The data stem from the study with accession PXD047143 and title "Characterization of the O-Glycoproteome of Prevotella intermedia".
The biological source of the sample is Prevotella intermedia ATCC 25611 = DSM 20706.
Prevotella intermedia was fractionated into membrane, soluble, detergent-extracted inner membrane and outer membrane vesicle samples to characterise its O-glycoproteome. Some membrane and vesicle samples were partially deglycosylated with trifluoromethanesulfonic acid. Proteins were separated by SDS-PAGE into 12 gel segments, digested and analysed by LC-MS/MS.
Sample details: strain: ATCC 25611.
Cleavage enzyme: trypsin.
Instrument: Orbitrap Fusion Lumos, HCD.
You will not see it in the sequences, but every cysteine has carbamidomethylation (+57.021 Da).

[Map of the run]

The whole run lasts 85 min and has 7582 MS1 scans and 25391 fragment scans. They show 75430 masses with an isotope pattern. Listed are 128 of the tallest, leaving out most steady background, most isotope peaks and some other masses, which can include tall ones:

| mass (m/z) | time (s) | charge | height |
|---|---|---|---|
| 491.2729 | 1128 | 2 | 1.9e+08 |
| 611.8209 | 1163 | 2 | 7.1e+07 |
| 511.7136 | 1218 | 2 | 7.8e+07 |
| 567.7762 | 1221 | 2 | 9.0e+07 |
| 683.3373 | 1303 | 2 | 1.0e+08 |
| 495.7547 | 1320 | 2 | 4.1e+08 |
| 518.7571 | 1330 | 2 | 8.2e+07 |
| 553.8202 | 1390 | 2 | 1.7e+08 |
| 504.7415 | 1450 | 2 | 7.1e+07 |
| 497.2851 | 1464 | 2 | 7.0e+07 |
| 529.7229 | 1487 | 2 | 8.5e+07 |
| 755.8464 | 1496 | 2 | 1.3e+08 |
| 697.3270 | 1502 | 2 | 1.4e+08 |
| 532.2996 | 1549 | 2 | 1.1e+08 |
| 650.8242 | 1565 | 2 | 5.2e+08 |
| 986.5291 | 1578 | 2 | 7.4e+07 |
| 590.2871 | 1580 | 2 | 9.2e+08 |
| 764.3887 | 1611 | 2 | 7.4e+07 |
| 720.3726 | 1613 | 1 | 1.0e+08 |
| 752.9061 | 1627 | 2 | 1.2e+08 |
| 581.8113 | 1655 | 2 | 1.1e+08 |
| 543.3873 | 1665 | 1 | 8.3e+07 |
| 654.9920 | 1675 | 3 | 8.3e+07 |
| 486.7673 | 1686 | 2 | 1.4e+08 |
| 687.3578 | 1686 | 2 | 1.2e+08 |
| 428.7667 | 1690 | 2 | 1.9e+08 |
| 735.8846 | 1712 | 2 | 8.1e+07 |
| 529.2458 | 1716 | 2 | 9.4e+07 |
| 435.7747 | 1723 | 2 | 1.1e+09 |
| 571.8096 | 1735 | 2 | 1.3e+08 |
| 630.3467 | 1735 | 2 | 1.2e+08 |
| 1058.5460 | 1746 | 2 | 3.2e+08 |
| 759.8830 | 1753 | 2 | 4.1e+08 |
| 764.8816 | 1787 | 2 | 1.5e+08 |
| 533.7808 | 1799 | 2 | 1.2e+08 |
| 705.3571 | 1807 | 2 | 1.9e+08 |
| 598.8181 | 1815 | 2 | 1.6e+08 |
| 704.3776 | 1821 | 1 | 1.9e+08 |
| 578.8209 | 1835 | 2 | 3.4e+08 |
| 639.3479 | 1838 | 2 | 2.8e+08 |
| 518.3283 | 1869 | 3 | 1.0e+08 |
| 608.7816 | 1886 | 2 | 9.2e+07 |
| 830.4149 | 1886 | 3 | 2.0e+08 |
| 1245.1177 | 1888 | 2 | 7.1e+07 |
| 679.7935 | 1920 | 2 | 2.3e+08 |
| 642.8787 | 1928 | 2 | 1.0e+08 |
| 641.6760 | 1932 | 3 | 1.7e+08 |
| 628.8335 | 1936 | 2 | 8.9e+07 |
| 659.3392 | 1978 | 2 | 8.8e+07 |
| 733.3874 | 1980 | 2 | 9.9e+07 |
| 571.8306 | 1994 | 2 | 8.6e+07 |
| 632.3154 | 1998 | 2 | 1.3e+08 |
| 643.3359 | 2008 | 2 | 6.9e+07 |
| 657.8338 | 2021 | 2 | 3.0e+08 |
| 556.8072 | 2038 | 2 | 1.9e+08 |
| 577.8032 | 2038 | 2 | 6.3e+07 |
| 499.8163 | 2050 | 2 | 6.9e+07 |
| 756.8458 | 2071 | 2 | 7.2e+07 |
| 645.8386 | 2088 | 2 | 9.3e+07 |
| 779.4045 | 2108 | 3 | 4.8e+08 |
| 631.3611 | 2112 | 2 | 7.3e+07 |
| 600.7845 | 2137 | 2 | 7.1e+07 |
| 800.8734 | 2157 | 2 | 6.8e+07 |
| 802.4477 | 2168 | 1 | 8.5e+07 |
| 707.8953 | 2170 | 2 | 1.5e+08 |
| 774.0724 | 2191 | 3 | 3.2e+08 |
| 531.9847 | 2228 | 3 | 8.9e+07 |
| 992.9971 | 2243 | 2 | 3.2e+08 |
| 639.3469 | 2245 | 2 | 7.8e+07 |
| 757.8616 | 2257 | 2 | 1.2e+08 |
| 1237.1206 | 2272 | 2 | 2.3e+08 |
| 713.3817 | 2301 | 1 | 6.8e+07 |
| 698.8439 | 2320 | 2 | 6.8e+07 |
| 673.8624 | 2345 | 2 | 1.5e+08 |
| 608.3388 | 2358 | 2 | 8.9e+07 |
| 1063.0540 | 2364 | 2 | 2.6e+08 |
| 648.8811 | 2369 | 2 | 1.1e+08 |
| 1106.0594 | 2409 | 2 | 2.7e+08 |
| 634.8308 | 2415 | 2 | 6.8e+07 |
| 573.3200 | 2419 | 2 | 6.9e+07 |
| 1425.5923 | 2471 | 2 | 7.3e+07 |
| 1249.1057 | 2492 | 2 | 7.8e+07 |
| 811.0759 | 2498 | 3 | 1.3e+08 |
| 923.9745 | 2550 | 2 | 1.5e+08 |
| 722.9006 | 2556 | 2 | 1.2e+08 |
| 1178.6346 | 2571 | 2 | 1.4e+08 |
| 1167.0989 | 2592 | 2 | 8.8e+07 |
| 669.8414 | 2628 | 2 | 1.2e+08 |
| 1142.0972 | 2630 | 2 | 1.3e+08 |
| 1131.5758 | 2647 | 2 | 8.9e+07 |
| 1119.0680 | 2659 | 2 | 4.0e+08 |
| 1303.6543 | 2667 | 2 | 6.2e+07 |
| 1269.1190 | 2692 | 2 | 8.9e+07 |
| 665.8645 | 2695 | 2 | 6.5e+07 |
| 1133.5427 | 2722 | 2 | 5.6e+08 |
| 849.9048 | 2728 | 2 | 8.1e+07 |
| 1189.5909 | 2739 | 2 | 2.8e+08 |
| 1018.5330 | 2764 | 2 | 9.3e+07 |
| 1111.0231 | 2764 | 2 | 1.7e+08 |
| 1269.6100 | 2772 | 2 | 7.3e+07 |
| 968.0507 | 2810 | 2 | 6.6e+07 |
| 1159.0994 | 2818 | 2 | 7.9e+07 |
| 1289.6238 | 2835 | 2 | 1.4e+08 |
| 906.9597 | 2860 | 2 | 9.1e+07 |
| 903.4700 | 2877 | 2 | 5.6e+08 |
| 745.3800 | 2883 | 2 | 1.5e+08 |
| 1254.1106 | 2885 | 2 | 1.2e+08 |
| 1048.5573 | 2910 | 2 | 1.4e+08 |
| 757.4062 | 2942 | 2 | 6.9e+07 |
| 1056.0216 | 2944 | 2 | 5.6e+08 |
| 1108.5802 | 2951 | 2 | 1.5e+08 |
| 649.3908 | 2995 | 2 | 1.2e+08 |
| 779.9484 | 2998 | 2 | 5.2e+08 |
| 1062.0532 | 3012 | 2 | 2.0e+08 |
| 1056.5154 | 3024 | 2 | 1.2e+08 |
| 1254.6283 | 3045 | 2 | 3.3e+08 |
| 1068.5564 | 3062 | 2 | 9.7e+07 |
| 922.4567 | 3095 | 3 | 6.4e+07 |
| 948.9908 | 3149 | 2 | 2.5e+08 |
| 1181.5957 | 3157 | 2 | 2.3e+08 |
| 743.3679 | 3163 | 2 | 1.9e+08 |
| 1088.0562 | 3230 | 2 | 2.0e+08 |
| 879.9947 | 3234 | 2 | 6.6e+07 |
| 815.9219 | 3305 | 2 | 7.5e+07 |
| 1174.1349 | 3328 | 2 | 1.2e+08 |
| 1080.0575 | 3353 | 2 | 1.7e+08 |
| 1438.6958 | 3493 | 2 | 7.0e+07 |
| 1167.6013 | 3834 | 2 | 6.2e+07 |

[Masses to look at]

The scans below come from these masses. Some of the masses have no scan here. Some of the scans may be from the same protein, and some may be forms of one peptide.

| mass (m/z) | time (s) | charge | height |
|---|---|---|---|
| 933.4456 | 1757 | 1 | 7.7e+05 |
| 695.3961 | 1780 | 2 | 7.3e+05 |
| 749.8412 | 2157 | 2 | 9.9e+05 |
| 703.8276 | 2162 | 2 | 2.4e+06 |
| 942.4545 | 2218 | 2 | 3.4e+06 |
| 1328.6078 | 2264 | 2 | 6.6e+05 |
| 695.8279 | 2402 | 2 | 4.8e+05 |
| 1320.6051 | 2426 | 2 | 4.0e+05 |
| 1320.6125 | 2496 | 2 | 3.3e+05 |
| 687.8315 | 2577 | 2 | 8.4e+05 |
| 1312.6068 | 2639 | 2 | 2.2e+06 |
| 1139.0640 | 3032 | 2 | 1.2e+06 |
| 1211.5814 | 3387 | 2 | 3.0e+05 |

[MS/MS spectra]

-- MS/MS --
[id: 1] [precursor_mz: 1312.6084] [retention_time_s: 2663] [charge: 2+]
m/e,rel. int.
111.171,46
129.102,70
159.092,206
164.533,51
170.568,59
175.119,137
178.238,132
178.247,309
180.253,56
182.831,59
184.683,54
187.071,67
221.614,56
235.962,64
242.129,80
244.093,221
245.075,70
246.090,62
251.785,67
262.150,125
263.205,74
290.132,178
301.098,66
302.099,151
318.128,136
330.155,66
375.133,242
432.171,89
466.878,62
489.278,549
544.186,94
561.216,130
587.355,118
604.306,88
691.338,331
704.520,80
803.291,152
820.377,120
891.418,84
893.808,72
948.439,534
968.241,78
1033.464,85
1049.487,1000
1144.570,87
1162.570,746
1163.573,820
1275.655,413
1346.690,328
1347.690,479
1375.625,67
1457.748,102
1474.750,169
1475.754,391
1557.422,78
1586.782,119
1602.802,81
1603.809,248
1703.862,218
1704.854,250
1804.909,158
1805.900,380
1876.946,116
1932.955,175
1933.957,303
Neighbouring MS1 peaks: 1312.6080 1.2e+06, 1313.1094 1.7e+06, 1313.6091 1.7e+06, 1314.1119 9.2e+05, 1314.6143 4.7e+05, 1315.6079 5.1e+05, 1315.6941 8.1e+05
Candidate: WMNEMGATTQQAIITGAESDNISR
Chance of being right: 50%
Close rivals: WMNEMGATTQQAIITGAESDNLSR, probability 50%
These differ only by I and L, which have the same mass.
Source protein: DNA polymerase III subunit delta (CTM50_11495, A0A2D3NDS9)
Peak identities under the best match:
  175.119 y(1)
  262.150 y(2)
  489.278 y(4)
  604.306 y(5)
  691.338 y(6)
  820.377 y(7)
  891.418 y(8)
  948.439 y(9)
  1049.487 y(10)
  1162.570 y(11)
  1275.655 y(12)
  1346.690 y(13)
  1474.750 y(14)
  1602.802 y(15)
  1703.862 y(16)
  1804.909 y(17)
  1932.955 y(19)
  318.128 b(2)
  432.171 b(3)
  561.216 b(4)
  1144.570 y(11)-H2O
  544.186 b(4)-NH3
  803.291 b(7)-NH3
  290.132 a(2)
  244.093 int. NE
  246.090 int. MN
  375.133 int. MNE
  159.092 imm W
  1163.573 y(11) M+1
  1347.690 y(13) M+1
  1704.854 y(16) M+1
  1933.957 y(19) M+1

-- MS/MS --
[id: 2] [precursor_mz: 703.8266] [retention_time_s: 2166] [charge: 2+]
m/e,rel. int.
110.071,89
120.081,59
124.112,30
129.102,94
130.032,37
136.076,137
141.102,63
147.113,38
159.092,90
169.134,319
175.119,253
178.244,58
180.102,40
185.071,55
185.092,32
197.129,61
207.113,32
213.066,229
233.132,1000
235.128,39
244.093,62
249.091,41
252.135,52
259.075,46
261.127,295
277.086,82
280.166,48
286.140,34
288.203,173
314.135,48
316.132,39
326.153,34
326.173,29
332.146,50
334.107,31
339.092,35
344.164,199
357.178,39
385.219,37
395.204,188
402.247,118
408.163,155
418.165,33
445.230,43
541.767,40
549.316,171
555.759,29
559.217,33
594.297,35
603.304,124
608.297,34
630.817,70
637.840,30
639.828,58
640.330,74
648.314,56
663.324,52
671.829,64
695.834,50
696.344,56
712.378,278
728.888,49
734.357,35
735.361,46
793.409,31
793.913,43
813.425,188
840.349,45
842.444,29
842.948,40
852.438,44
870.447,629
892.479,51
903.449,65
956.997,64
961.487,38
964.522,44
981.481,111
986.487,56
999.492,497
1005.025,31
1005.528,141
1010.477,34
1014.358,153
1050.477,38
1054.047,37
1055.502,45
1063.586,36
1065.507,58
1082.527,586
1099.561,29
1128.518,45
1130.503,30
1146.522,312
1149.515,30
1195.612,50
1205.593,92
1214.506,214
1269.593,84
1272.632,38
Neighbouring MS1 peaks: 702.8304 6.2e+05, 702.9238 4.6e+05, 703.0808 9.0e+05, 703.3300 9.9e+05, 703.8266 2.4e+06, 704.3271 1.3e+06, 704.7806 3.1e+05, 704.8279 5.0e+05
Candidate: M[+15.9949]IM[+15.9949]EGTYFNIR
Chance of being right: 99%
Source protein: DNA polymerase III subunit delta (CTM50_11495, A0A2D3NDS9)
Peak identities:
  175.119 y(1)
  288.203 y(2)
  402.247 y(3)
  549.316 y(4)
  712.378 y(5)
  813.425 y(6)
  870.447 y(7)
  999.492 y(8)
  1146.522 y(9)
  261.127 b(2)
  408.163 b(3)
  385.219 y(3)-NH3
  852.438 y(7)-H2O
  981.481 y(8)-H2O
  1082.527 y(9)-CH4SO
  1128.518 y(9)-H2O
  1195.612 y(10)-CH4SO
  197.129 b(2)-CH4SO
  344.164 b(3)-CH4SO
  233.132 a(2)
  671.829 prec-CH4SO++
  249.091 int. M[+15.9949]E-CO
  259.075 int. M[+15.9949]E-H2O
  277.086 int. M[+15.9949]E
  334.107 int. M[+15.9949]EG
  120.081 imm F
  136.076 imm Y

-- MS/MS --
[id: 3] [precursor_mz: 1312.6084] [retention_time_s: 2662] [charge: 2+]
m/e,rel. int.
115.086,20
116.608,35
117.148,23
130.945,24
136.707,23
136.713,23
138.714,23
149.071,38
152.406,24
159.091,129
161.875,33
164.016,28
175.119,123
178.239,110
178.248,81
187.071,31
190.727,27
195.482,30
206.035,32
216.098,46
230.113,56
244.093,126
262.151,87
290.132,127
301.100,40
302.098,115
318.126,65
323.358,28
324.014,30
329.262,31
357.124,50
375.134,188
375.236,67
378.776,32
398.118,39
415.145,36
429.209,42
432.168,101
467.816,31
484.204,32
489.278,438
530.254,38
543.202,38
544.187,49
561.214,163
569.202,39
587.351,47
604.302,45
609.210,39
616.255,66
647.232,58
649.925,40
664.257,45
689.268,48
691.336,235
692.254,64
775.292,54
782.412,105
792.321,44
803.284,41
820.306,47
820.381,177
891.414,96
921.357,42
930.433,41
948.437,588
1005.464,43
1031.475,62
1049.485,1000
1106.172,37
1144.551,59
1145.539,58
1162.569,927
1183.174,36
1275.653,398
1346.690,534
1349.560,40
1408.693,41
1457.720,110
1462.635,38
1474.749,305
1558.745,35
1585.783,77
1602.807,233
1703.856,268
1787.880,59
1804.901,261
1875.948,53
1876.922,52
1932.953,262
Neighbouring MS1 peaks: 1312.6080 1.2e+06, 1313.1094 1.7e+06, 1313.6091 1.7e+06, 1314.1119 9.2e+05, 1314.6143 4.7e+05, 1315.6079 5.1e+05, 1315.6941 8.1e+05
Candidate: WMNEMGATTQQAIITGAESDNISR
Chance of being right: 50%
Close rivals: WMNEMGATTQQAIITGAESDNLSR, probability 50%
These differ only by I and L, which have the same mass.
Source protein: DNA polymerase III subunit delta (CTM50_11495, A0A2D3NDS9)
Peak identities under the best match:
  175.119 y(1)
  262.151 y(2)
  375.236 y(3)
  489.278 y(4)
  604.302 y(5)
  691.336 y(6)
  820.381 y(7)
  891.414 y(8)
  948.437 y(9)
  1049.485 y(10)
  1162.569 y(11)
  1275.653 y(12)
  1346.690 y(13)
  1474.749 y(14)
  1602.807 y(15)
  1703.856 y(16)
  1804.901 y(17)
  1875.948 y(18)
  1932.953 y(19)
  318.126 b(2)
  432.168 b(3)
  561.214 b(4)
  692.254 b(5)
  820.306 b(7)
  921.357 b(8)
  1349.560 b(12)
  1462.635 b(13)
  930.433 y(9)-H2O
  1031.475 y(10)-H2O
  1144.551 y(11)-H2O
  1145.539 y(11)-NH3
  1457.720 y(14)-NH3
  1585.783 y(15)-NH3
  1787.880 y(17)-NH3
  415.145 b(3)-NH3
  543.202 b(4)-H2O
  544.187 b(4)-NH3
  803.284 b(7)-NH3
  290.132 a(2)
  664.257 a(5)
  792.321 a(7)
  216.098 int. NE-CO
  230.113 int. TQ
  244.093 int. NE
  357.124 int. MNE-H2O
  375.134 int. MNE
  429.209 int. TQQA
  159.091 imm W

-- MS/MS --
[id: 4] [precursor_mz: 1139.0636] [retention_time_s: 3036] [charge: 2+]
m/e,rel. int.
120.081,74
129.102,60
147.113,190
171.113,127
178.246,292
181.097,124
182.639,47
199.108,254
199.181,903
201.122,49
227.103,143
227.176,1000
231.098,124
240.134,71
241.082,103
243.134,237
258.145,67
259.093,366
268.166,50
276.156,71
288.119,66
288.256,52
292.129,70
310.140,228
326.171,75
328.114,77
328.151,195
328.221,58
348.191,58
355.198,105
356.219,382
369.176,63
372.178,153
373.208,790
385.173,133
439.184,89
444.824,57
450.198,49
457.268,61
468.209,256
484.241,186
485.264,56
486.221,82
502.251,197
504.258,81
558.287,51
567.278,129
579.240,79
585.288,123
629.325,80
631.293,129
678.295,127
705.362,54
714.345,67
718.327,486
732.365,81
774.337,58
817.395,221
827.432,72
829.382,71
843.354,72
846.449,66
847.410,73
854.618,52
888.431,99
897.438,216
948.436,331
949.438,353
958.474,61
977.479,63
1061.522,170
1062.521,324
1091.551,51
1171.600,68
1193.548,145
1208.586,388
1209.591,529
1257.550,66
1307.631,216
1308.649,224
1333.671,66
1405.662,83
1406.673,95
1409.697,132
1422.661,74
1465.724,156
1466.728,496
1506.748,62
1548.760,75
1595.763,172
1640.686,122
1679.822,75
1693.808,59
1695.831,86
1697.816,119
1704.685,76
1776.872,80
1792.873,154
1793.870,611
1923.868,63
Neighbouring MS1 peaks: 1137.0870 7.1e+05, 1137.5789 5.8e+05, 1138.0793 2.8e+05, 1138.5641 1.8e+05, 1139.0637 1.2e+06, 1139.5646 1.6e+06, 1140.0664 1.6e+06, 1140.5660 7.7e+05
Candidate: LLEEPTEGTVFLMVSEEPEK
Chance of being right: 99%
Source protein: DNA polymerase III subunit delta (CTM50_11495, A0A2D3NDS9)
Peak identities:
  147.113 y(1)
  276.156 y(2)
  373.208 y(3)
  502.251 y(4)
  631.293 y(5)
  718.327 y(6)
  817.395 y(7)
  948.436 y(8)
  1061.522 y(9)
  1208.586 y(10)
  1465.724 y(13)
  1695.831 y(15)
  1792.873 y(16)
  227.176 b(2)
  356.219 b(3)
  485.264 b(4)
  129.102 y(1)-H2O
  258.145 y(2)-H2O
  355.198 y(3)-H2O
  484.241 y(4)-H2O
  888.431 y(16)-NH3++
  199.181 a(2)
  328.221 a(3)
  457.268 a(4)
  171.113 int. PT-CO
  181.097 int. PT-H2O
  199.108 int. PT
  201.122 int. TV
  227.103 int. EP
  231.098 int. TE
  241.082 int. EE-H2O
  243.134 int. LE
  259.093 int. EE
  288.119 int. TEG
  310.140 int. EPT-H2O
  328.151 int. EPT
  348.191 int. TVF
  372.178 int. LEE
  385.173 int. PTEG
  486.221 int. PTEGT
  585.288 int. PTEGTV
  120.081 imm F
  949.438 y(8) M+1
  1209.591 y(10) M+1

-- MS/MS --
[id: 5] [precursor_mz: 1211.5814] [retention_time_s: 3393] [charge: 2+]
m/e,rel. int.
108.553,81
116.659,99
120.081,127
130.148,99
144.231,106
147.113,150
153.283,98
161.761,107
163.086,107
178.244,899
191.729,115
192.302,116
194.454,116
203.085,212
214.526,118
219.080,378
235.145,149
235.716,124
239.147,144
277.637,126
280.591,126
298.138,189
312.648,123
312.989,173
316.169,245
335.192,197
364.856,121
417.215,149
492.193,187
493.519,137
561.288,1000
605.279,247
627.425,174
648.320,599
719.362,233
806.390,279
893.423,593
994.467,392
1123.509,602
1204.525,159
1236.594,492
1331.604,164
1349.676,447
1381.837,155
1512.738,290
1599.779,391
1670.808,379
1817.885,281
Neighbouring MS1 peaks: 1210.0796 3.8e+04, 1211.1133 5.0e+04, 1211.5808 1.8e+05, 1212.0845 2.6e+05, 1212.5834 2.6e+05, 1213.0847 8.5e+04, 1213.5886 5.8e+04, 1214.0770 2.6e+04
Candidate: MALAM[+15.9949]AFASYLLETSSASPESTK
Chance of being right: 98%
Source protein: DNA polymerase III subunit delta (CTM50_11495, A0A2D3NDS9)
Peak identities:
  147.113 y(1)
  335.192 y(3)
  561.288 y(5)
  648.320 y(6)
  719.362 y(7)
  806.390 y(8)
  893.423 y(9)
  994.467 y(10)
  1123.509 y(11)
  1236.594 y(12)
  1349.676 y(13)
  1512.738 y(14)
  1599.779 y(15)
  1670.808 y(16)
  1817.885 y(17)
  203.085 b(2)
  316.169 b(3)
  605.279 b(6)
  219.080 int. AM[+15.9949]
  120.081 imm F

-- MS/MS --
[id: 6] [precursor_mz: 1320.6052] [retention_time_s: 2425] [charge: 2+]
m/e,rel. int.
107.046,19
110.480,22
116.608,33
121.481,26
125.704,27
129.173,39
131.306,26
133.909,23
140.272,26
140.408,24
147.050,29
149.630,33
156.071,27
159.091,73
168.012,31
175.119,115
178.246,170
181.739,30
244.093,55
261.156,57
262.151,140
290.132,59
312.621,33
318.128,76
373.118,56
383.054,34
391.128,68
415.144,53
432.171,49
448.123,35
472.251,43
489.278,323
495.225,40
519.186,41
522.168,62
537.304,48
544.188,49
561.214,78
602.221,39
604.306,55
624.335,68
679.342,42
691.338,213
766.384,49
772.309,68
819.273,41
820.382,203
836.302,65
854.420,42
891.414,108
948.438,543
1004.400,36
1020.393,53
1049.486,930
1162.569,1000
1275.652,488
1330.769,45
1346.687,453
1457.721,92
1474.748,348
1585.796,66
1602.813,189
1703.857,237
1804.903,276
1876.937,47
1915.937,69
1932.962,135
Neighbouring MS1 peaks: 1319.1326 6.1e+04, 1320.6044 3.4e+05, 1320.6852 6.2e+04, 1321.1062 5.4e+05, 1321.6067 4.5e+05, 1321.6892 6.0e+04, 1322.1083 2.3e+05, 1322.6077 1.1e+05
Candidate: WMNEM[+15.9949]GATTQQAIITGAESDNISR
Chance of being right: 50%
Close rivals: WMNEM[+15.9949]GATTQQAIITGAESDNLSR, probability 50%
These differ only by I and L, which have the same mass.
Source protein: DNA polymerase III subunit delta (CTM50_11495, A0A2D3NDS9)
Peak identities under the best match:
  175.119 y(1)
  262.151 y(2)
  489.278 y(4)
  604.306 y(5)
  691.338 y(6)
  820.382 y(7)
  891.414 y(8)
  948.438 y(9)
  1049.486 y(10)
  1162.569 y(11)
  1275.652 y(12)
  1346.687 y(13)
  1474.748 y(14)
  1602.813 y(15)
  1703.857 y(16)
  1804.903 y(17)
  1932.962 y(19)
  318.128 b(2)
  432.171 b(3)
  561.214 b(4)
  836.302 b(7)
  472.251 y(4)-NH3
  1457.721 y(14)-NH3
  1585.796 y(15)-NH3
  1915.937 y(19)-NH3
  415.144 b(3)-NH3
  544.188 b(4)-NH3
  772.309 b(7)-CH4SO
  819.273 b(7)-NH3
  1020.393 b(9)-H2O
  290.132 a(2)
  244.093 int. NE
  373.118 int. NEM[+15.9949]-H2O
  391.128 int. NEM[+15.9949]
  522.168 int. MNEM[+15.9949]
  159.091 imm W

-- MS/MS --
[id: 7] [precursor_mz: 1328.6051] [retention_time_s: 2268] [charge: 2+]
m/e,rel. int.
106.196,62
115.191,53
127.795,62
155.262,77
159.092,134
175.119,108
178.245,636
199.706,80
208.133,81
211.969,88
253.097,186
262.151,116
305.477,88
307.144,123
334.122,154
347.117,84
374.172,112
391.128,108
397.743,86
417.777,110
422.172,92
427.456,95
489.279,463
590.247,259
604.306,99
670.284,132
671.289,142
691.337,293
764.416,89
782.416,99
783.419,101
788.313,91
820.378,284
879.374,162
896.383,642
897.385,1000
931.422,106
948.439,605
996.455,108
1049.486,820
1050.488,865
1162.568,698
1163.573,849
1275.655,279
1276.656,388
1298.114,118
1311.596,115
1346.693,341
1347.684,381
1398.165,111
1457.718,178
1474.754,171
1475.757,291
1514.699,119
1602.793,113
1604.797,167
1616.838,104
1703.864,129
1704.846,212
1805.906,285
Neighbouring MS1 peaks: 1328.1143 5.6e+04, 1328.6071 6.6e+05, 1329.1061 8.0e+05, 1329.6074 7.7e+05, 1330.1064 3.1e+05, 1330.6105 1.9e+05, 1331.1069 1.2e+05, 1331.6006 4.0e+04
Candidate: WM[+15.9949]NEM[+15.9949]GATTQQAIITGAESDNISR
Chance of being right: 50%
Close rivals: WM[+15.9949]NEM[+15.9949]GATTQQAIITGAESDNLSR, probability 50%
These differ only by I and L, which have the same mass.
Source protein: DNA polymerase III subunit delta (CTM50_11495, A0A2D3NDS9)
Peak identities under the best match:
  175.119 y(1)
  262.151 y(2)
  489.279 y(4)
  604.306 y(5)
  691.337 y(6)
  820.378 y(7)
  948.439 y(9)
  1049.486 y(10)
  1162.568 y(11)
  1275.655 y(12)
  1346.693 y(13)
  1474.754 y(14)
  1703.864 y(16)
  334.122 b(2)
  1457.718 y(14)-NH3
  391.128 int. M[+15.9949]NE
  159.092 imm W
  1050.488 y(10) M+1
  1163.573 y(11) M+1
  1276.656 y(12) M+1
  1475.757 y(14) M+1

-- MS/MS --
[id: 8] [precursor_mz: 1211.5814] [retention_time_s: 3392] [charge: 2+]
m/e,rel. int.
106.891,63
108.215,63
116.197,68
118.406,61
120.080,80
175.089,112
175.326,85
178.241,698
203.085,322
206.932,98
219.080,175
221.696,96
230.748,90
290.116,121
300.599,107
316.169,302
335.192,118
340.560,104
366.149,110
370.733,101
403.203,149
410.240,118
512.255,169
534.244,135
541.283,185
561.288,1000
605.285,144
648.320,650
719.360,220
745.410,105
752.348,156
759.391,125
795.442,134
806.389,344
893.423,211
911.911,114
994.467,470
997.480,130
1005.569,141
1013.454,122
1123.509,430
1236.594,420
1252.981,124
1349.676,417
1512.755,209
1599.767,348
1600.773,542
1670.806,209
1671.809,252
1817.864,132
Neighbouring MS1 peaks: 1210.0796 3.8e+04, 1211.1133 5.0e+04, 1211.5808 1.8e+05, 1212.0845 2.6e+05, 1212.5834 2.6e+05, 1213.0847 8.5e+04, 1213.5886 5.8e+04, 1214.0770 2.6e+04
Same precursor as scan 5 and at about the same time. Recurring here: scan 5's y(10), y(11), y(12), y(13), y(14), y(15), y(16) and y(17).
Candidate: MALAM[+15.9949]AFASYLLETSSASPESTK
Chance of being right: 75%
Close rivals: M[+15.9949]ALAMAFASYLLETSSASPESTK, probability 25%
Too few site-determining ions to place the modification firmly.
Source protein: DNA polymerase III subunit delta (CTM50_11495, A0A2D3NDS9)
Peak identities under the best match:
  335.192 y(3)
  561.288 y(5)
  648.320 y(6)
  719.360 y(7)
  806.389 y(8)
  893.423 y(9)
  994.467 y(10)
  1123.509 y(11)
  1236.594 y(12)
  1349.676 y(13)
  1512.755 y(14)
  1599.767 y(15)
  1670.806 y(16)
  1817.864 y(17)
  203.085 b(2)
  316.169 b(3)
  534.244 b(5)
  605.285 b(6)
  752.348 b(7)
  541.283 b(6)-CH4SO
  759.391 b(8)-CH4SO
  175.089 a(2)
  219.080 int. AM[+15.9949]
  290.116 int. AM[+15.9949]A
  366.149 int. M[+15.9949]AF
  403.203 int. ALAM[+15.9949]
  120.080 imm F
  1600.773 y(15) M+1
  1671.809 y(16) M+1

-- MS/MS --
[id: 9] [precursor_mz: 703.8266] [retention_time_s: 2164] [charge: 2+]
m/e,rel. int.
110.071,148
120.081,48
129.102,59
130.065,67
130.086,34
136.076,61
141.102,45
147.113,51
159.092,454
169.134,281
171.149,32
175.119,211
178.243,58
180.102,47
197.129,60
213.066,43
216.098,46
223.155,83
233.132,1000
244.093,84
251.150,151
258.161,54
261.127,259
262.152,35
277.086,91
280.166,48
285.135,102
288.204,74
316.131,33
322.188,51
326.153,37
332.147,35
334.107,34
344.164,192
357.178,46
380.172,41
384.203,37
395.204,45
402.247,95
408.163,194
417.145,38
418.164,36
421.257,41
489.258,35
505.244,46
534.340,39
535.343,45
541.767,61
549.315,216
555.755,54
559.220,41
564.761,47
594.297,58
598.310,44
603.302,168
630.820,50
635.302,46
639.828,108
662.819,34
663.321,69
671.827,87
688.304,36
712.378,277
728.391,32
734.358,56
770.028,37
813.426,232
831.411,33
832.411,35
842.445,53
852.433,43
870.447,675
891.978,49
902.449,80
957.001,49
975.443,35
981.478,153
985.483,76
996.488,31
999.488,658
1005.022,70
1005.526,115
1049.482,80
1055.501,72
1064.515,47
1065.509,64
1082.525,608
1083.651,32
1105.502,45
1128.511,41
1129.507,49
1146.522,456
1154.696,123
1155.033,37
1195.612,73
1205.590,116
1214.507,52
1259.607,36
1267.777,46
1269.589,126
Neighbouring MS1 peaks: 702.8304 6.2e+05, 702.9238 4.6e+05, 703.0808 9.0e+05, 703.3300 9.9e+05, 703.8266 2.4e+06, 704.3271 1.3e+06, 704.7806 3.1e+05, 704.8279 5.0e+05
The same precursor as scan 2 and at about the same time. The peaks in common include that scan's y(2), y(3), y(4), y(5), y(6), y(7), y(8) and y(9).
Candidate: M[+15.9949]IM[+15.9949]EGTYFNIR
Chance of being right: 99%
Source protein: DNA polymerase III subunit delta (CTM50_11495, A0A2D3NDS9)
Peak identities:
  175.119 y(1)
  288.204 y(2)
  402.247 y(3)
  549.315 y(4)
  712.378 y(5)
  813.426 y(6)
  870.447 y(7)
  999.488 y(8)
  1146.522 y(9)
  1259.607 y(10)
  261.127 b(2)
  408.163 b(3)
  852.433 y(7)-H2O
  981.478 y(8)-H2O
  1082.525 y(9)-CH4SO
  1128.511 y(9)-H2O
  1129.507 y(9)-NH3
  564.761 y(9)-H2O++
  1195.612 y(10)-CH4SO
  197.129 b(2)-CH4SO
  344.164 b(3)-CH4SO
  233.132 a(2)
  671.827 prec-CH4SO++
  277.086 int. M[+15.9949]E
  334.107 int. M[+15.9949]EG
  120.081 imm F
  136.076 imm Y
Likely interfering peptide: NEIM[+15.9949]ANIDQWR (2+), giving b(2) 244.093, b(3) 357.178, y(3) 489.258, y(6) 831.411, y(7) 902.449, y(8) 1049.482

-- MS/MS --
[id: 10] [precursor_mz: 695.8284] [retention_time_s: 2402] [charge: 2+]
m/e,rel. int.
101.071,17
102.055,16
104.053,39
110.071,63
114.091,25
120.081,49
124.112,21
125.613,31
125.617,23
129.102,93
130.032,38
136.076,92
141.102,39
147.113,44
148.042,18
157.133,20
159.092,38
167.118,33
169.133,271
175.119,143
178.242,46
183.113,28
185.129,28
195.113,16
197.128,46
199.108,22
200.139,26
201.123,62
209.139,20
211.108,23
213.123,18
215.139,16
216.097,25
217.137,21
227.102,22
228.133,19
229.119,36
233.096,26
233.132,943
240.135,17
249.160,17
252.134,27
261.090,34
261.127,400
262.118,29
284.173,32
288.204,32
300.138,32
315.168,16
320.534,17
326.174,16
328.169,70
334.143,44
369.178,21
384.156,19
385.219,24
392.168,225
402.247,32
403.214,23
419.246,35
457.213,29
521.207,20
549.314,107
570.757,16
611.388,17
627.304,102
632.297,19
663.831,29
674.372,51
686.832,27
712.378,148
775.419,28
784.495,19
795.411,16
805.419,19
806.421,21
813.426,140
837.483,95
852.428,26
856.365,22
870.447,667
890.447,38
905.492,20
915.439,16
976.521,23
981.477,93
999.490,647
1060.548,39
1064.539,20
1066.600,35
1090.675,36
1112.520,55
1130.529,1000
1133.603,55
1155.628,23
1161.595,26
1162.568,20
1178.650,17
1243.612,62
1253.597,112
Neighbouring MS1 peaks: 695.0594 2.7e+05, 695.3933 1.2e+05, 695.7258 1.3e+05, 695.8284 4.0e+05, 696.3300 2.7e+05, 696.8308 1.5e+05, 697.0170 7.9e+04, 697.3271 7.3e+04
Against scan 2, this peptide measures about 16.00 Da lighter. Shared peaks include scan 2's y(1), y(2), y(3), y(4), y(5), y(6), y(7) and y(8). Moved by the same mass: that scan's b(3) to 392.168, y(9) to 1130.529.
Candidate: M[+15.9949]IMEGTYFNIR
Chance of being right: 99%
Source protein: DNA polymerase III subunit delta (CTM50_11495, A0A2D3NDS9)
Peak identities:
  175.119 y(1)
  288.204 y(2)
  402.247 y(3)
  549.314 y(4)
  712.378 y(5)
  813.426 y(6)
  870.447 y(7)
  999.490 y(8)
  1130.529 y(9)
  1243.612 y(10)
  261.127 b(2)
  392.168 b(3)
  521.207 b(4)
  385.219 y(3)-NH3
  795.411 y(6)-H2O
  981.477 y(8)-H2O
  1112.520 y(9)-H2O
  197.128 b(2)-CH4SO
  328.169 b(3)-CH4SO
  457.213 b(4)-CH4SO
  233.132 a(2)
  663.831 prec-CH4SO++
  200.139 int. NI-CO
  228.133 int. NI
  233.096 int. ME-CO
  261.090 int. ME
  262.118 int. FN
  102.055 imm E
  104.053 imm M
  120.081 imm F
  136.076 imm Y

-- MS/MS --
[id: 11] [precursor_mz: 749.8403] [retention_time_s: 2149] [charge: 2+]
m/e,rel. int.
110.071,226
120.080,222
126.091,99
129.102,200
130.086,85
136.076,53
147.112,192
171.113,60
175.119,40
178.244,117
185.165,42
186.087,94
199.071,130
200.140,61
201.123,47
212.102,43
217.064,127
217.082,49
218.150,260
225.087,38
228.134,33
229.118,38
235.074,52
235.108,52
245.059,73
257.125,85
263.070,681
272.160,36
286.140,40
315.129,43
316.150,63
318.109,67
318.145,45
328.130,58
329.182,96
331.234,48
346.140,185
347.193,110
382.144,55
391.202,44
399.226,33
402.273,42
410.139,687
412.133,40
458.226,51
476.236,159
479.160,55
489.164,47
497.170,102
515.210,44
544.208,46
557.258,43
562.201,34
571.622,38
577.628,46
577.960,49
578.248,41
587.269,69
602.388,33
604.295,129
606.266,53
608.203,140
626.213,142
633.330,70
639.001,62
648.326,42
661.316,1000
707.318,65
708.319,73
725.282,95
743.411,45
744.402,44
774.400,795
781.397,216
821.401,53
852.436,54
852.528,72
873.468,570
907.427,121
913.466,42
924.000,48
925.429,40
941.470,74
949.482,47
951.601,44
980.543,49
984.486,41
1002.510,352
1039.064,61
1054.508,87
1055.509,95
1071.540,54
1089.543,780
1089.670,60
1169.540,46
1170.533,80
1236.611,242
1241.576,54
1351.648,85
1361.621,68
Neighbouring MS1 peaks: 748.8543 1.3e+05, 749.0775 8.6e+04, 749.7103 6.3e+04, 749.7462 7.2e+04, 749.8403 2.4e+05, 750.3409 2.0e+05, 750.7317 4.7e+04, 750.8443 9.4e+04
Candidate: M[+15.9949]DFSEVIGQEEAK
Chance of being right: 99%
Source protein: DNA polymerase III subunit delta (CTM50_11495, A0A2D3NDS9)
Peak identities:
  147.112 y(1)
  218.150 y(2)
  347.193 y(3)
  476.236 y(4)
  604.295 y(5)
  661.316 y(6)
  774.400 y(7)
  873.468 y(8)
  1002.510 y(9)
  1089.543 y(10)
  1236.611 y(11)
  1351.648 y(12)
  263.070 b(2)
  410.139 b(3)
  497.170 b(4)
  626.213 b(5)
  725.282 b(6)
  129.102 y(1)-H2O
  130.086 y(1)-NH3
  200.140 y(2)-H2O
  201.123 y(2)-NH3
  329.182 y(3)-H2O
  458.226 y(4)-H2O
  587.269 y(5)-NH3
  1071.540 y(10)-H2O
  199.071 b(2)-CH4SO
  245.059 b(2)-H2O
  346.140 b(3)-CH4SO
  479.160 b(4)-H2O
  608.203 b(5)-H2O
  235.074 a(2)
  382.144 a(3)
  171.113 int. IG
  186.087 int. GQ
  217.082 int. SE
  229.118 int. EV
  235.108 int. FS
  315.129 int. GQE
  316.150 int. SEV
  399.226 int. EVIG
  120.080 imm F

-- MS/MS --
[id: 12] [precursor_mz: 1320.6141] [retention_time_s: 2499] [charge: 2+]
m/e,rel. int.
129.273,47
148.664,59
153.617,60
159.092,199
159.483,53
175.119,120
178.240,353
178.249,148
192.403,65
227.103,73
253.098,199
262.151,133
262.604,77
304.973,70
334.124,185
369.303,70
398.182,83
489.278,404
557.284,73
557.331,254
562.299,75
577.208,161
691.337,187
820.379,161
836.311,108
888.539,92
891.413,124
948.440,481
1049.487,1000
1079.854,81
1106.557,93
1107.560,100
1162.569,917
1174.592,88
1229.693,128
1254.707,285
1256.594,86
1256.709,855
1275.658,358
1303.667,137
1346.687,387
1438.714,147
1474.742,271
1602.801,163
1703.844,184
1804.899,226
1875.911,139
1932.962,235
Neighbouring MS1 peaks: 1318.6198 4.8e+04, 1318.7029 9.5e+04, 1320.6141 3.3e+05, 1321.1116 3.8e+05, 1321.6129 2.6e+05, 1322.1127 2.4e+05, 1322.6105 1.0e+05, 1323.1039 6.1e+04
Candidate: WM[+15.9949]NEMGATTQQAIITGAESDNISR
Chance of being right: 35%
Close rivals: WM[+15.9949]NEMGATTQQAIITGAESDNLSR, probability 35%; W[+15.9949]MNEMGATTQQAIITGAESDNISR, probability 20%
Source protein: DNA polymerase III subunit delta (CTM50_11495, A0A2D3NDS9)
Peak identities under the best match:
  175.119 y(1)
  262.151 y(2)
  489.278 y(4)
  691.337 y(6)
  820.379 y(7)
  891.413 y(8)
  948.440 y(9)
  1049.487 y(10)
  1162.569 y(11)
  1275.658 y(12)
  1346.687 y(13)
  1474.742 y(14)
  1602.801 y(15)
  1703.844 y(16)
  1804.899 y(17)
  1932.962 y(19)
  334.124 b(2)
  577.208 b(4)
  836.311 b(7)
  159.092 imm W

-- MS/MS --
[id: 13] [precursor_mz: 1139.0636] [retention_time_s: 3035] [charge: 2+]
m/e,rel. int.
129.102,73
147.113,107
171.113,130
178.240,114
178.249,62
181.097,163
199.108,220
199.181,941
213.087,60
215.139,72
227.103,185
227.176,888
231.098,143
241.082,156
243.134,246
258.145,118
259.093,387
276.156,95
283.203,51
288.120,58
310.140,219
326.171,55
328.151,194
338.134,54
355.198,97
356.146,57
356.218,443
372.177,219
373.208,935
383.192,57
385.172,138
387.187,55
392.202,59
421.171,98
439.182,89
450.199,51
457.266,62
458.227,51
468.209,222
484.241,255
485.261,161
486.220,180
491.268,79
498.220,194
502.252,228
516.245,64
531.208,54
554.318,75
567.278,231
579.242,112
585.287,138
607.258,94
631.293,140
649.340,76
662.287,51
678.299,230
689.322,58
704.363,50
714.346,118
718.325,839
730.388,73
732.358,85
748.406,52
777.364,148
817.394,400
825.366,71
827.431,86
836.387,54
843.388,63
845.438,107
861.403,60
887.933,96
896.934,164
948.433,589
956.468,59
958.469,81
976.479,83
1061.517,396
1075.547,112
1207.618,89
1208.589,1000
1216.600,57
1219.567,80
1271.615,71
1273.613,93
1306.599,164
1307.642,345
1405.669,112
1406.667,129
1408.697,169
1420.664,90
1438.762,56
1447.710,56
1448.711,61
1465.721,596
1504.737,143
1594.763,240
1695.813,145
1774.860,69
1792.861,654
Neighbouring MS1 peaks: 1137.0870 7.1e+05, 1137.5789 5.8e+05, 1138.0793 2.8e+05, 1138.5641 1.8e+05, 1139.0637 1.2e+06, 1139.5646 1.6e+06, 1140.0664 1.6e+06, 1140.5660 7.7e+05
Same precursor as scan 4 and at about the same time. Recurring here: that scan's y(6), y(7), y(8), y(9), y(10), y(13), y(15) and y(16).
Candidate: LLEEPTEGTVFLMVSEEPEK
Chance of being right: 99%
Source protein: DNA polymerase III subunit delta (CTM50_11495, A0A2D3NDS9)
Peak identities:
  147.113 y(1)
  276.156 y(2)
  373.208 y(3)
  502.252 y(4)
  631.293 y(5)
  718.325 y(6)
  817.394 y(7)
  948.433 y(8)
  1061.517 y(9)
  1208.589 y(10)
  1408.697 y(12)
  1465.721 y(13)
  1594.763 y(14)
  1695.813 y(15)
  1792.861 y(16)
  896.934 y(16)++
  227.176 b(2)
  356.218 b(3)
  485.261 b(4)
  1216.600 b(11)
  129.102 y(1)-H2O
  258.145 y(2)-H2O
  355.198 y(3)-H2O
  484.241 y(4)-H2O
  1447.710 y(13)-H2O
  1774.860 y(16)-H2O
  887.933 y(16)-H2O++
  199.181 a(2)
  457.266 a(4)
  171.113 int. PT-CO
  181.097 int. PT-H2O
  199.108 int. PT
  213.087 int. TE-H2O
  215.139 int. LE-CO
  227.103 int. EP
  231.098 int. TE
  241.082 int. EE-H2O
  243.134 int. LE
  259.093 int. EE
  288.120 int. TEG
  310.140 int. EPT-H2O
  328.151 int. EPT
  338.134 int. EEP-H2O
  356.146 int. EEP
  372.177 int. LEE
  385.172 int. PTEG
  387.187 int. EGTV
  392.202 int. FLM
  486.220 int. PTEGT
  491.268 int. VFLM
  585.287 int. PTEGTV
  1448.711 y(13)-H2O M+1

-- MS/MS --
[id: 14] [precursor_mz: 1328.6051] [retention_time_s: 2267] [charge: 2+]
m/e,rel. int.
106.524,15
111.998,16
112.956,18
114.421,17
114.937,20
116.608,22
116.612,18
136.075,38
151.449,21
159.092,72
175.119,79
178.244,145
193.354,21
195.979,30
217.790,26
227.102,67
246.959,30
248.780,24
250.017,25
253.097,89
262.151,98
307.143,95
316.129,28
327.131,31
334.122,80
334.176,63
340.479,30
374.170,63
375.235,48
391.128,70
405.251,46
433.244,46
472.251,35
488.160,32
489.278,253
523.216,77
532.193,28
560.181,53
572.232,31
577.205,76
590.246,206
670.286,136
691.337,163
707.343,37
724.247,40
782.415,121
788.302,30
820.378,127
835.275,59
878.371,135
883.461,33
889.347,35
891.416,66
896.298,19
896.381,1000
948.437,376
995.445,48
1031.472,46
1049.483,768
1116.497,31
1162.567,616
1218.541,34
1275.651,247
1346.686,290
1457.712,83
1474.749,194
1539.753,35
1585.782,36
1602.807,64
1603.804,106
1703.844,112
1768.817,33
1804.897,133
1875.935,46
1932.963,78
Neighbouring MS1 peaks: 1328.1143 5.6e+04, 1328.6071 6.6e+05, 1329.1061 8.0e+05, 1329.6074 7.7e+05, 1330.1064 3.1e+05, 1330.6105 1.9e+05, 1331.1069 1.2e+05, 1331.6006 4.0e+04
Candidate: WM[+15.9949]NEM[+15.9949]GATTQQAIITGAESDNISR
Chance of being right: 50%
Close rivals: WM[+15.9949]NEM[+15.9949]GATTQQAIITGAESDNLSR, probability 50%
These differ only by I and L, which have the same mass.
Source protein: DNA polymerase III subunit delta (CTM50_11495, A0A2D3NDS9)
Peak identities under the best match:
  175.119 y(1)
  262.151 y(2)
  375.235 y(3)
  489.278 y(4)
  691.337 y(6)
  820.378 y(7)
  891.416 y(8)
  948.437 y(9)
  1049.483 y(10)
  1162.567 y(11)
  1275.651 y(12)
  1346.686 y(13)
  1474.749 y(14)
  1602.807 y(15)
  1703.844 y(16)
  1804.897 y(17)
  1875.935 y(18)
  1932.963 y(19)
  334.122 b(2)
  577.205 b(4)
  724.247 b(5)
  472.251 y(4)-NH3
  1031.472 y(10)-H2O
  1457.712 y(14)-NH3
  1585.782 y(15)-NH3
  560.181 b(4)-NH3
  788.302 b(7)-CH4SO
  835.275 b(7)-NH3
  889.347 b(8)-CH4SO
  391.128 int. M[+15.9949]NE
  159.092 imm W
  1603.804 y(15) M+1

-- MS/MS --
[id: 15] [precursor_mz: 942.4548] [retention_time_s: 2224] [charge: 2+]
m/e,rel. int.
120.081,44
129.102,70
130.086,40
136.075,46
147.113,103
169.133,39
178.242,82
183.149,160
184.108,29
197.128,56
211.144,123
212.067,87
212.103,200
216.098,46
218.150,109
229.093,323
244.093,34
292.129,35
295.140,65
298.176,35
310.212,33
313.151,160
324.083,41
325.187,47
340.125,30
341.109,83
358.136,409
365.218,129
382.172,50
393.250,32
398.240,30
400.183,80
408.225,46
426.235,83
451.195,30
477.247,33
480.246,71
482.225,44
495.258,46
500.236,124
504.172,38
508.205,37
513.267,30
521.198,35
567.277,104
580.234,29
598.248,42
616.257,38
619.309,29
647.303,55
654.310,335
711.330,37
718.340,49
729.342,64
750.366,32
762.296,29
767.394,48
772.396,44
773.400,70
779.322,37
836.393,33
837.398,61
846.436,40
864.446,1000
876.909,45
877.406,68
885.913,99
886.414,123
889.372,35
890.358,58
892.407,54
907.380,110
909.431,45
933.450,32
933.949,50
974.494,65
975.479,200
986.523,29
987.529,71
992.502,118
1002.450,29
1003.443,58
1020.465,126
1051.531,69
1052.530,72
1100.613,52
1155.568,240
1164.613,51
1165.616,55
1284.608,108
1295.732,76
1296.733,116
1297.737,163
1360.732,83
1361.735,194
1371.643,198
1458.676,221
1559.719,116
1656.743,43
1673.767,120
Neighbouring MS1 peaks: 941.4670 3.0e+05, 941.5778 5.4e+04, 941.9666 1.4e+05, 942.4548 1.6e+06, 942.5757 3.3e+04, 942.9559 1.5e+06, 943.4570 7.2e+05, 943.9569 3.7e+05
Candidate: LPNTSSEYQPISSDFAK
Chance of being right: 99%
Source protein: DNA polymerase III subunit delta (CTM50_11495, A0A2D3NDS9)
Peak identities:
  147.113 y(1)
  218.150 y(2)
  365.218 y(3)
  480.246 y(4)
  567.277 y(5)
  654.310 y(6)
  767.394 y(7)
  864.446 y(8)
  992.502 y(9)
  1155.568 y(10)
  1284.608 y(11)
  1371.643 y(12)
  1458.676 y(13)
  1559.719 y(14)
  1673.767 y(15)
  885.913 y(16)++
  211.144 b(2)
  325.187 b(3)
  426.235 b(4)
  513.267 b(5)
  729.342 b(7)
  892.407 b(8)
  1020.465 b(9)
  129.102 y(1)-H2O
  130.086 y(1)-NH3
  750.366 y(7)-NH3
  846.436 y(8)-H2O
  974.494 y(9)-H2O
  975.479 y(9)-NH3
  1656.743 y(15)-NH3
  876.909 y(16)-H2O++
  877.406 y(16)-NH3++
  408.225 b(4)-H2O
  495.258 b(5)-H2O
  711.330 b(7)-H2O
  1002.450 b(9)-H2O
  1003.443 b(9)-NH3
  183.149 a(2)
  398.240 a(4)
  933.450 prec-H2O++
  933.949 prec-NH3++
  184.108 int. PN-CO
  212.103 int. PN
  216.098 int. NT
  292.129 int. YQ
  295.140 int. PNT-H2O
  298.176 int. PIS
  313.151 int. PNT
  400.183 int. PNTS
  500.236 int. PISSD
  508.205 int. SEYQ
  616.257 int. PNTSSE
  647.303 int. PISSDF
  120.081 imm F
  136.075 imm Y
  886.414 y(16)++ M+1

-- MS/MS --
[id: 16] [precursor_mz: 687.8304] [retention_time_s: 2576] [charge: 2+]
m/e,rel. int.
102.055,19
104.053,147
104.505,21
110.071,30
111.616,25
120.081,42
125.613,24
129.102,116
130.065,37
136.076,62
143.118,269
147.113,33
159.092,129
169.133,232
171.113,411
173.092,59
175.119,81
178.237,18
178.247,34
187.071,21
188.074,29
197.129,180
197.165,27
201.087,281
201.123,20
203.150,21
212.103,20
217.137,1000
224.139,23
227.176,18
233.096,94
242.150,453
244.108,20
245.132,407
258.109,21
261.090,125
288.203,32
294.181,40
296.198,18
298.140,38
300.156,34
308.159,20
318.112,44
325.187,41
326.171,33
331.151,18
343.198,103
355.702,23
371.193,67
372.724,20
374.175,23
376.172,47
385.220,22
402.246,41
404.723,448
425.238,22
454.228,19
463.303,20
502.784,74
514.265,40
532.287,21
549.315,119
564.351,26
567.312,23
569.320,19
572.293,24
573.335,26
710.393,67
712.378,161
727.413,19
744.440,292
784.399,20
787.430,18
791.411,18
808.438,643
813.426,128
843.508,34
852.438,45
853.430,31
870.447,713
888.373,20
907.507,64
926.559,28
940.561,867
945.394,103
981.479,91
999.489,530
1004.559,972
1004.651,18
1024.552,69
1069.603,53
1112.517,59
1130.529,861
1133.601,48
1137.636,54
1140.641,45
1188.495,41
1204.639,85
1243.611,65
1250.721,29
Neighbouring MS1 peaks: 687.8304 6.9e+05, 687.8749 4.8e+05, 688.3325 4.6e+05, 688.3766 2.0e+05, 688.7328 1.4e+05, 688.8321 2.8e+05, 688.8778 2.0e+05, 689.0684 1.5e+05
Relative to scan 10, the neutral mass is about 16.00 Da lighter. The peaks in common include that scan's y(3), y(4), y(5), y(6), y(7), y(8), y(9) and y(10). Moved by the same mass: that scan's b(2) to 245.132, b(3) to 376.172.
Candidate: MIMEGTYFNIR
Chance of being right: 99%
Source protein: DNA polymerase III subunit delta (CTM50_11495, A0A2D3NDS9)
Peak identities:
  175.119 y(1)
  288.203 y(2)
  402.246 y(3)
  549.315 y(4)
  712.378 y(5)
  813.426 y(6)
  870.447 y(7)
  999.489 y(8)
  1130.529 y(9)
  1243.611 y(10)
  245.132 b(2)
  376.172 b(3)
  385.220 y(3)-NH3
  532.287 y(4)-NH3
  852.438 y(7)-H2O
  981.479 y(8)-H2O
  1112.517 y(9)-H2O
  217.137 a(2)
  318.112 int. MEG
  374.175 int. IME
  102.055 imm E
  104.053 imm M
  120.081 imm F
  136.076 imm Y
Likely interfering peptide: KILEESLIISQVHADLVR (3+), giving y(5) 573.335, y(6) 710.393, b(8) 926.559, y(9) 1024.552, y(10) 1137.636, y(11) 1250.721

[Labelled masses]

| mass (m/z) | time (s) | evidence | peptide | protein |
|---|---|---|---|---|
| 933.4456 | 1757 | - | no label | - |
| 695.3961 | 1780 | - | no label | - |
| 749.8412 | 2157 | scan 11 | M[+15.9949]DFSEVIGQEEAK | DNA polymerase III subunit delta (A0A2D3NDS9) |
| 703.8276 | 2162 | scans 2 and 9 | M[+15.9949]IM[+15.9949]EGTYFNIR | DNA polymerase III subunit delta (A0A2D3NDS9) |
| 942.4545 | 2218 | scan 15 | LPNTSSEYQPISSDFAK | DNA polymerase III subunit delta (A0A2D3NDS9) |
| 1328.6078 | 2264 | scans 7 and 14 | WM[+15.9949]NEM[+15.9949]GATTQQAIITGAESDNISR (I or L uncertain) | DNA polymerase III subunit delta (A0A2D3NDS9) |
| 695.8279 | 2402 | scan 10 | M[+15.9949]IMEGTYFNIR | DNA polymerase III subunit delta (A0A2D3NDS9) |
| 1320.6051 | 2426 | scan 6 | WMNEM[+15.9949]GATTQQAIITGAESDNISR (I or L uncertain) | DNA polymerase III subunit delta (A0A2D3NDS9) |
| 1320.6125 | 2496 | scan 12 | WM[+15.9949]NEMGATTQQAIITGAESDNISR (site uncertain) | DNA polymerase III subunit delta (A0A2D3NDS9) |
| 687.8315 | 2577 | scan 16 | MIMEGTYFNIR | DNA polymerase III subunit delta (A0A2D3NDS9) |
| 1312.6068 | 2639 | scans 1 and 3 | WMNEMGATTQQAIITGAESDNISR (I or L uncertain) | DNA polymerase III subunit delta (A0A2D3NDS9) |
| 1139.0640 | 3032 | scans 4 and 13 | LLEEPTEGTVFLMVSEEPEK | DNA polymerase III subunit delta (A0A2D3NDS9) |
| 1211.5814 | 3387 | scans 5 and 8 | MALAM[+15.9949]AFASYLLETSSASPESTK | DNA polymerase III subunit delta (A0A2D3NDS9) |

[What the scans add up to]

- Scans 1, 2, 3, 4, 5, 6, 7, 8, 9, 10, 11, 12, 13, 14, 15 and 16: 6 peptides of DNA polymerase III subunit delta (CTM50_11495, A0A2D3NDS9). These scans cover residues 1-13, 40-62, 82-98, 103-113, 115-138 and 171-190 of its 373 residues.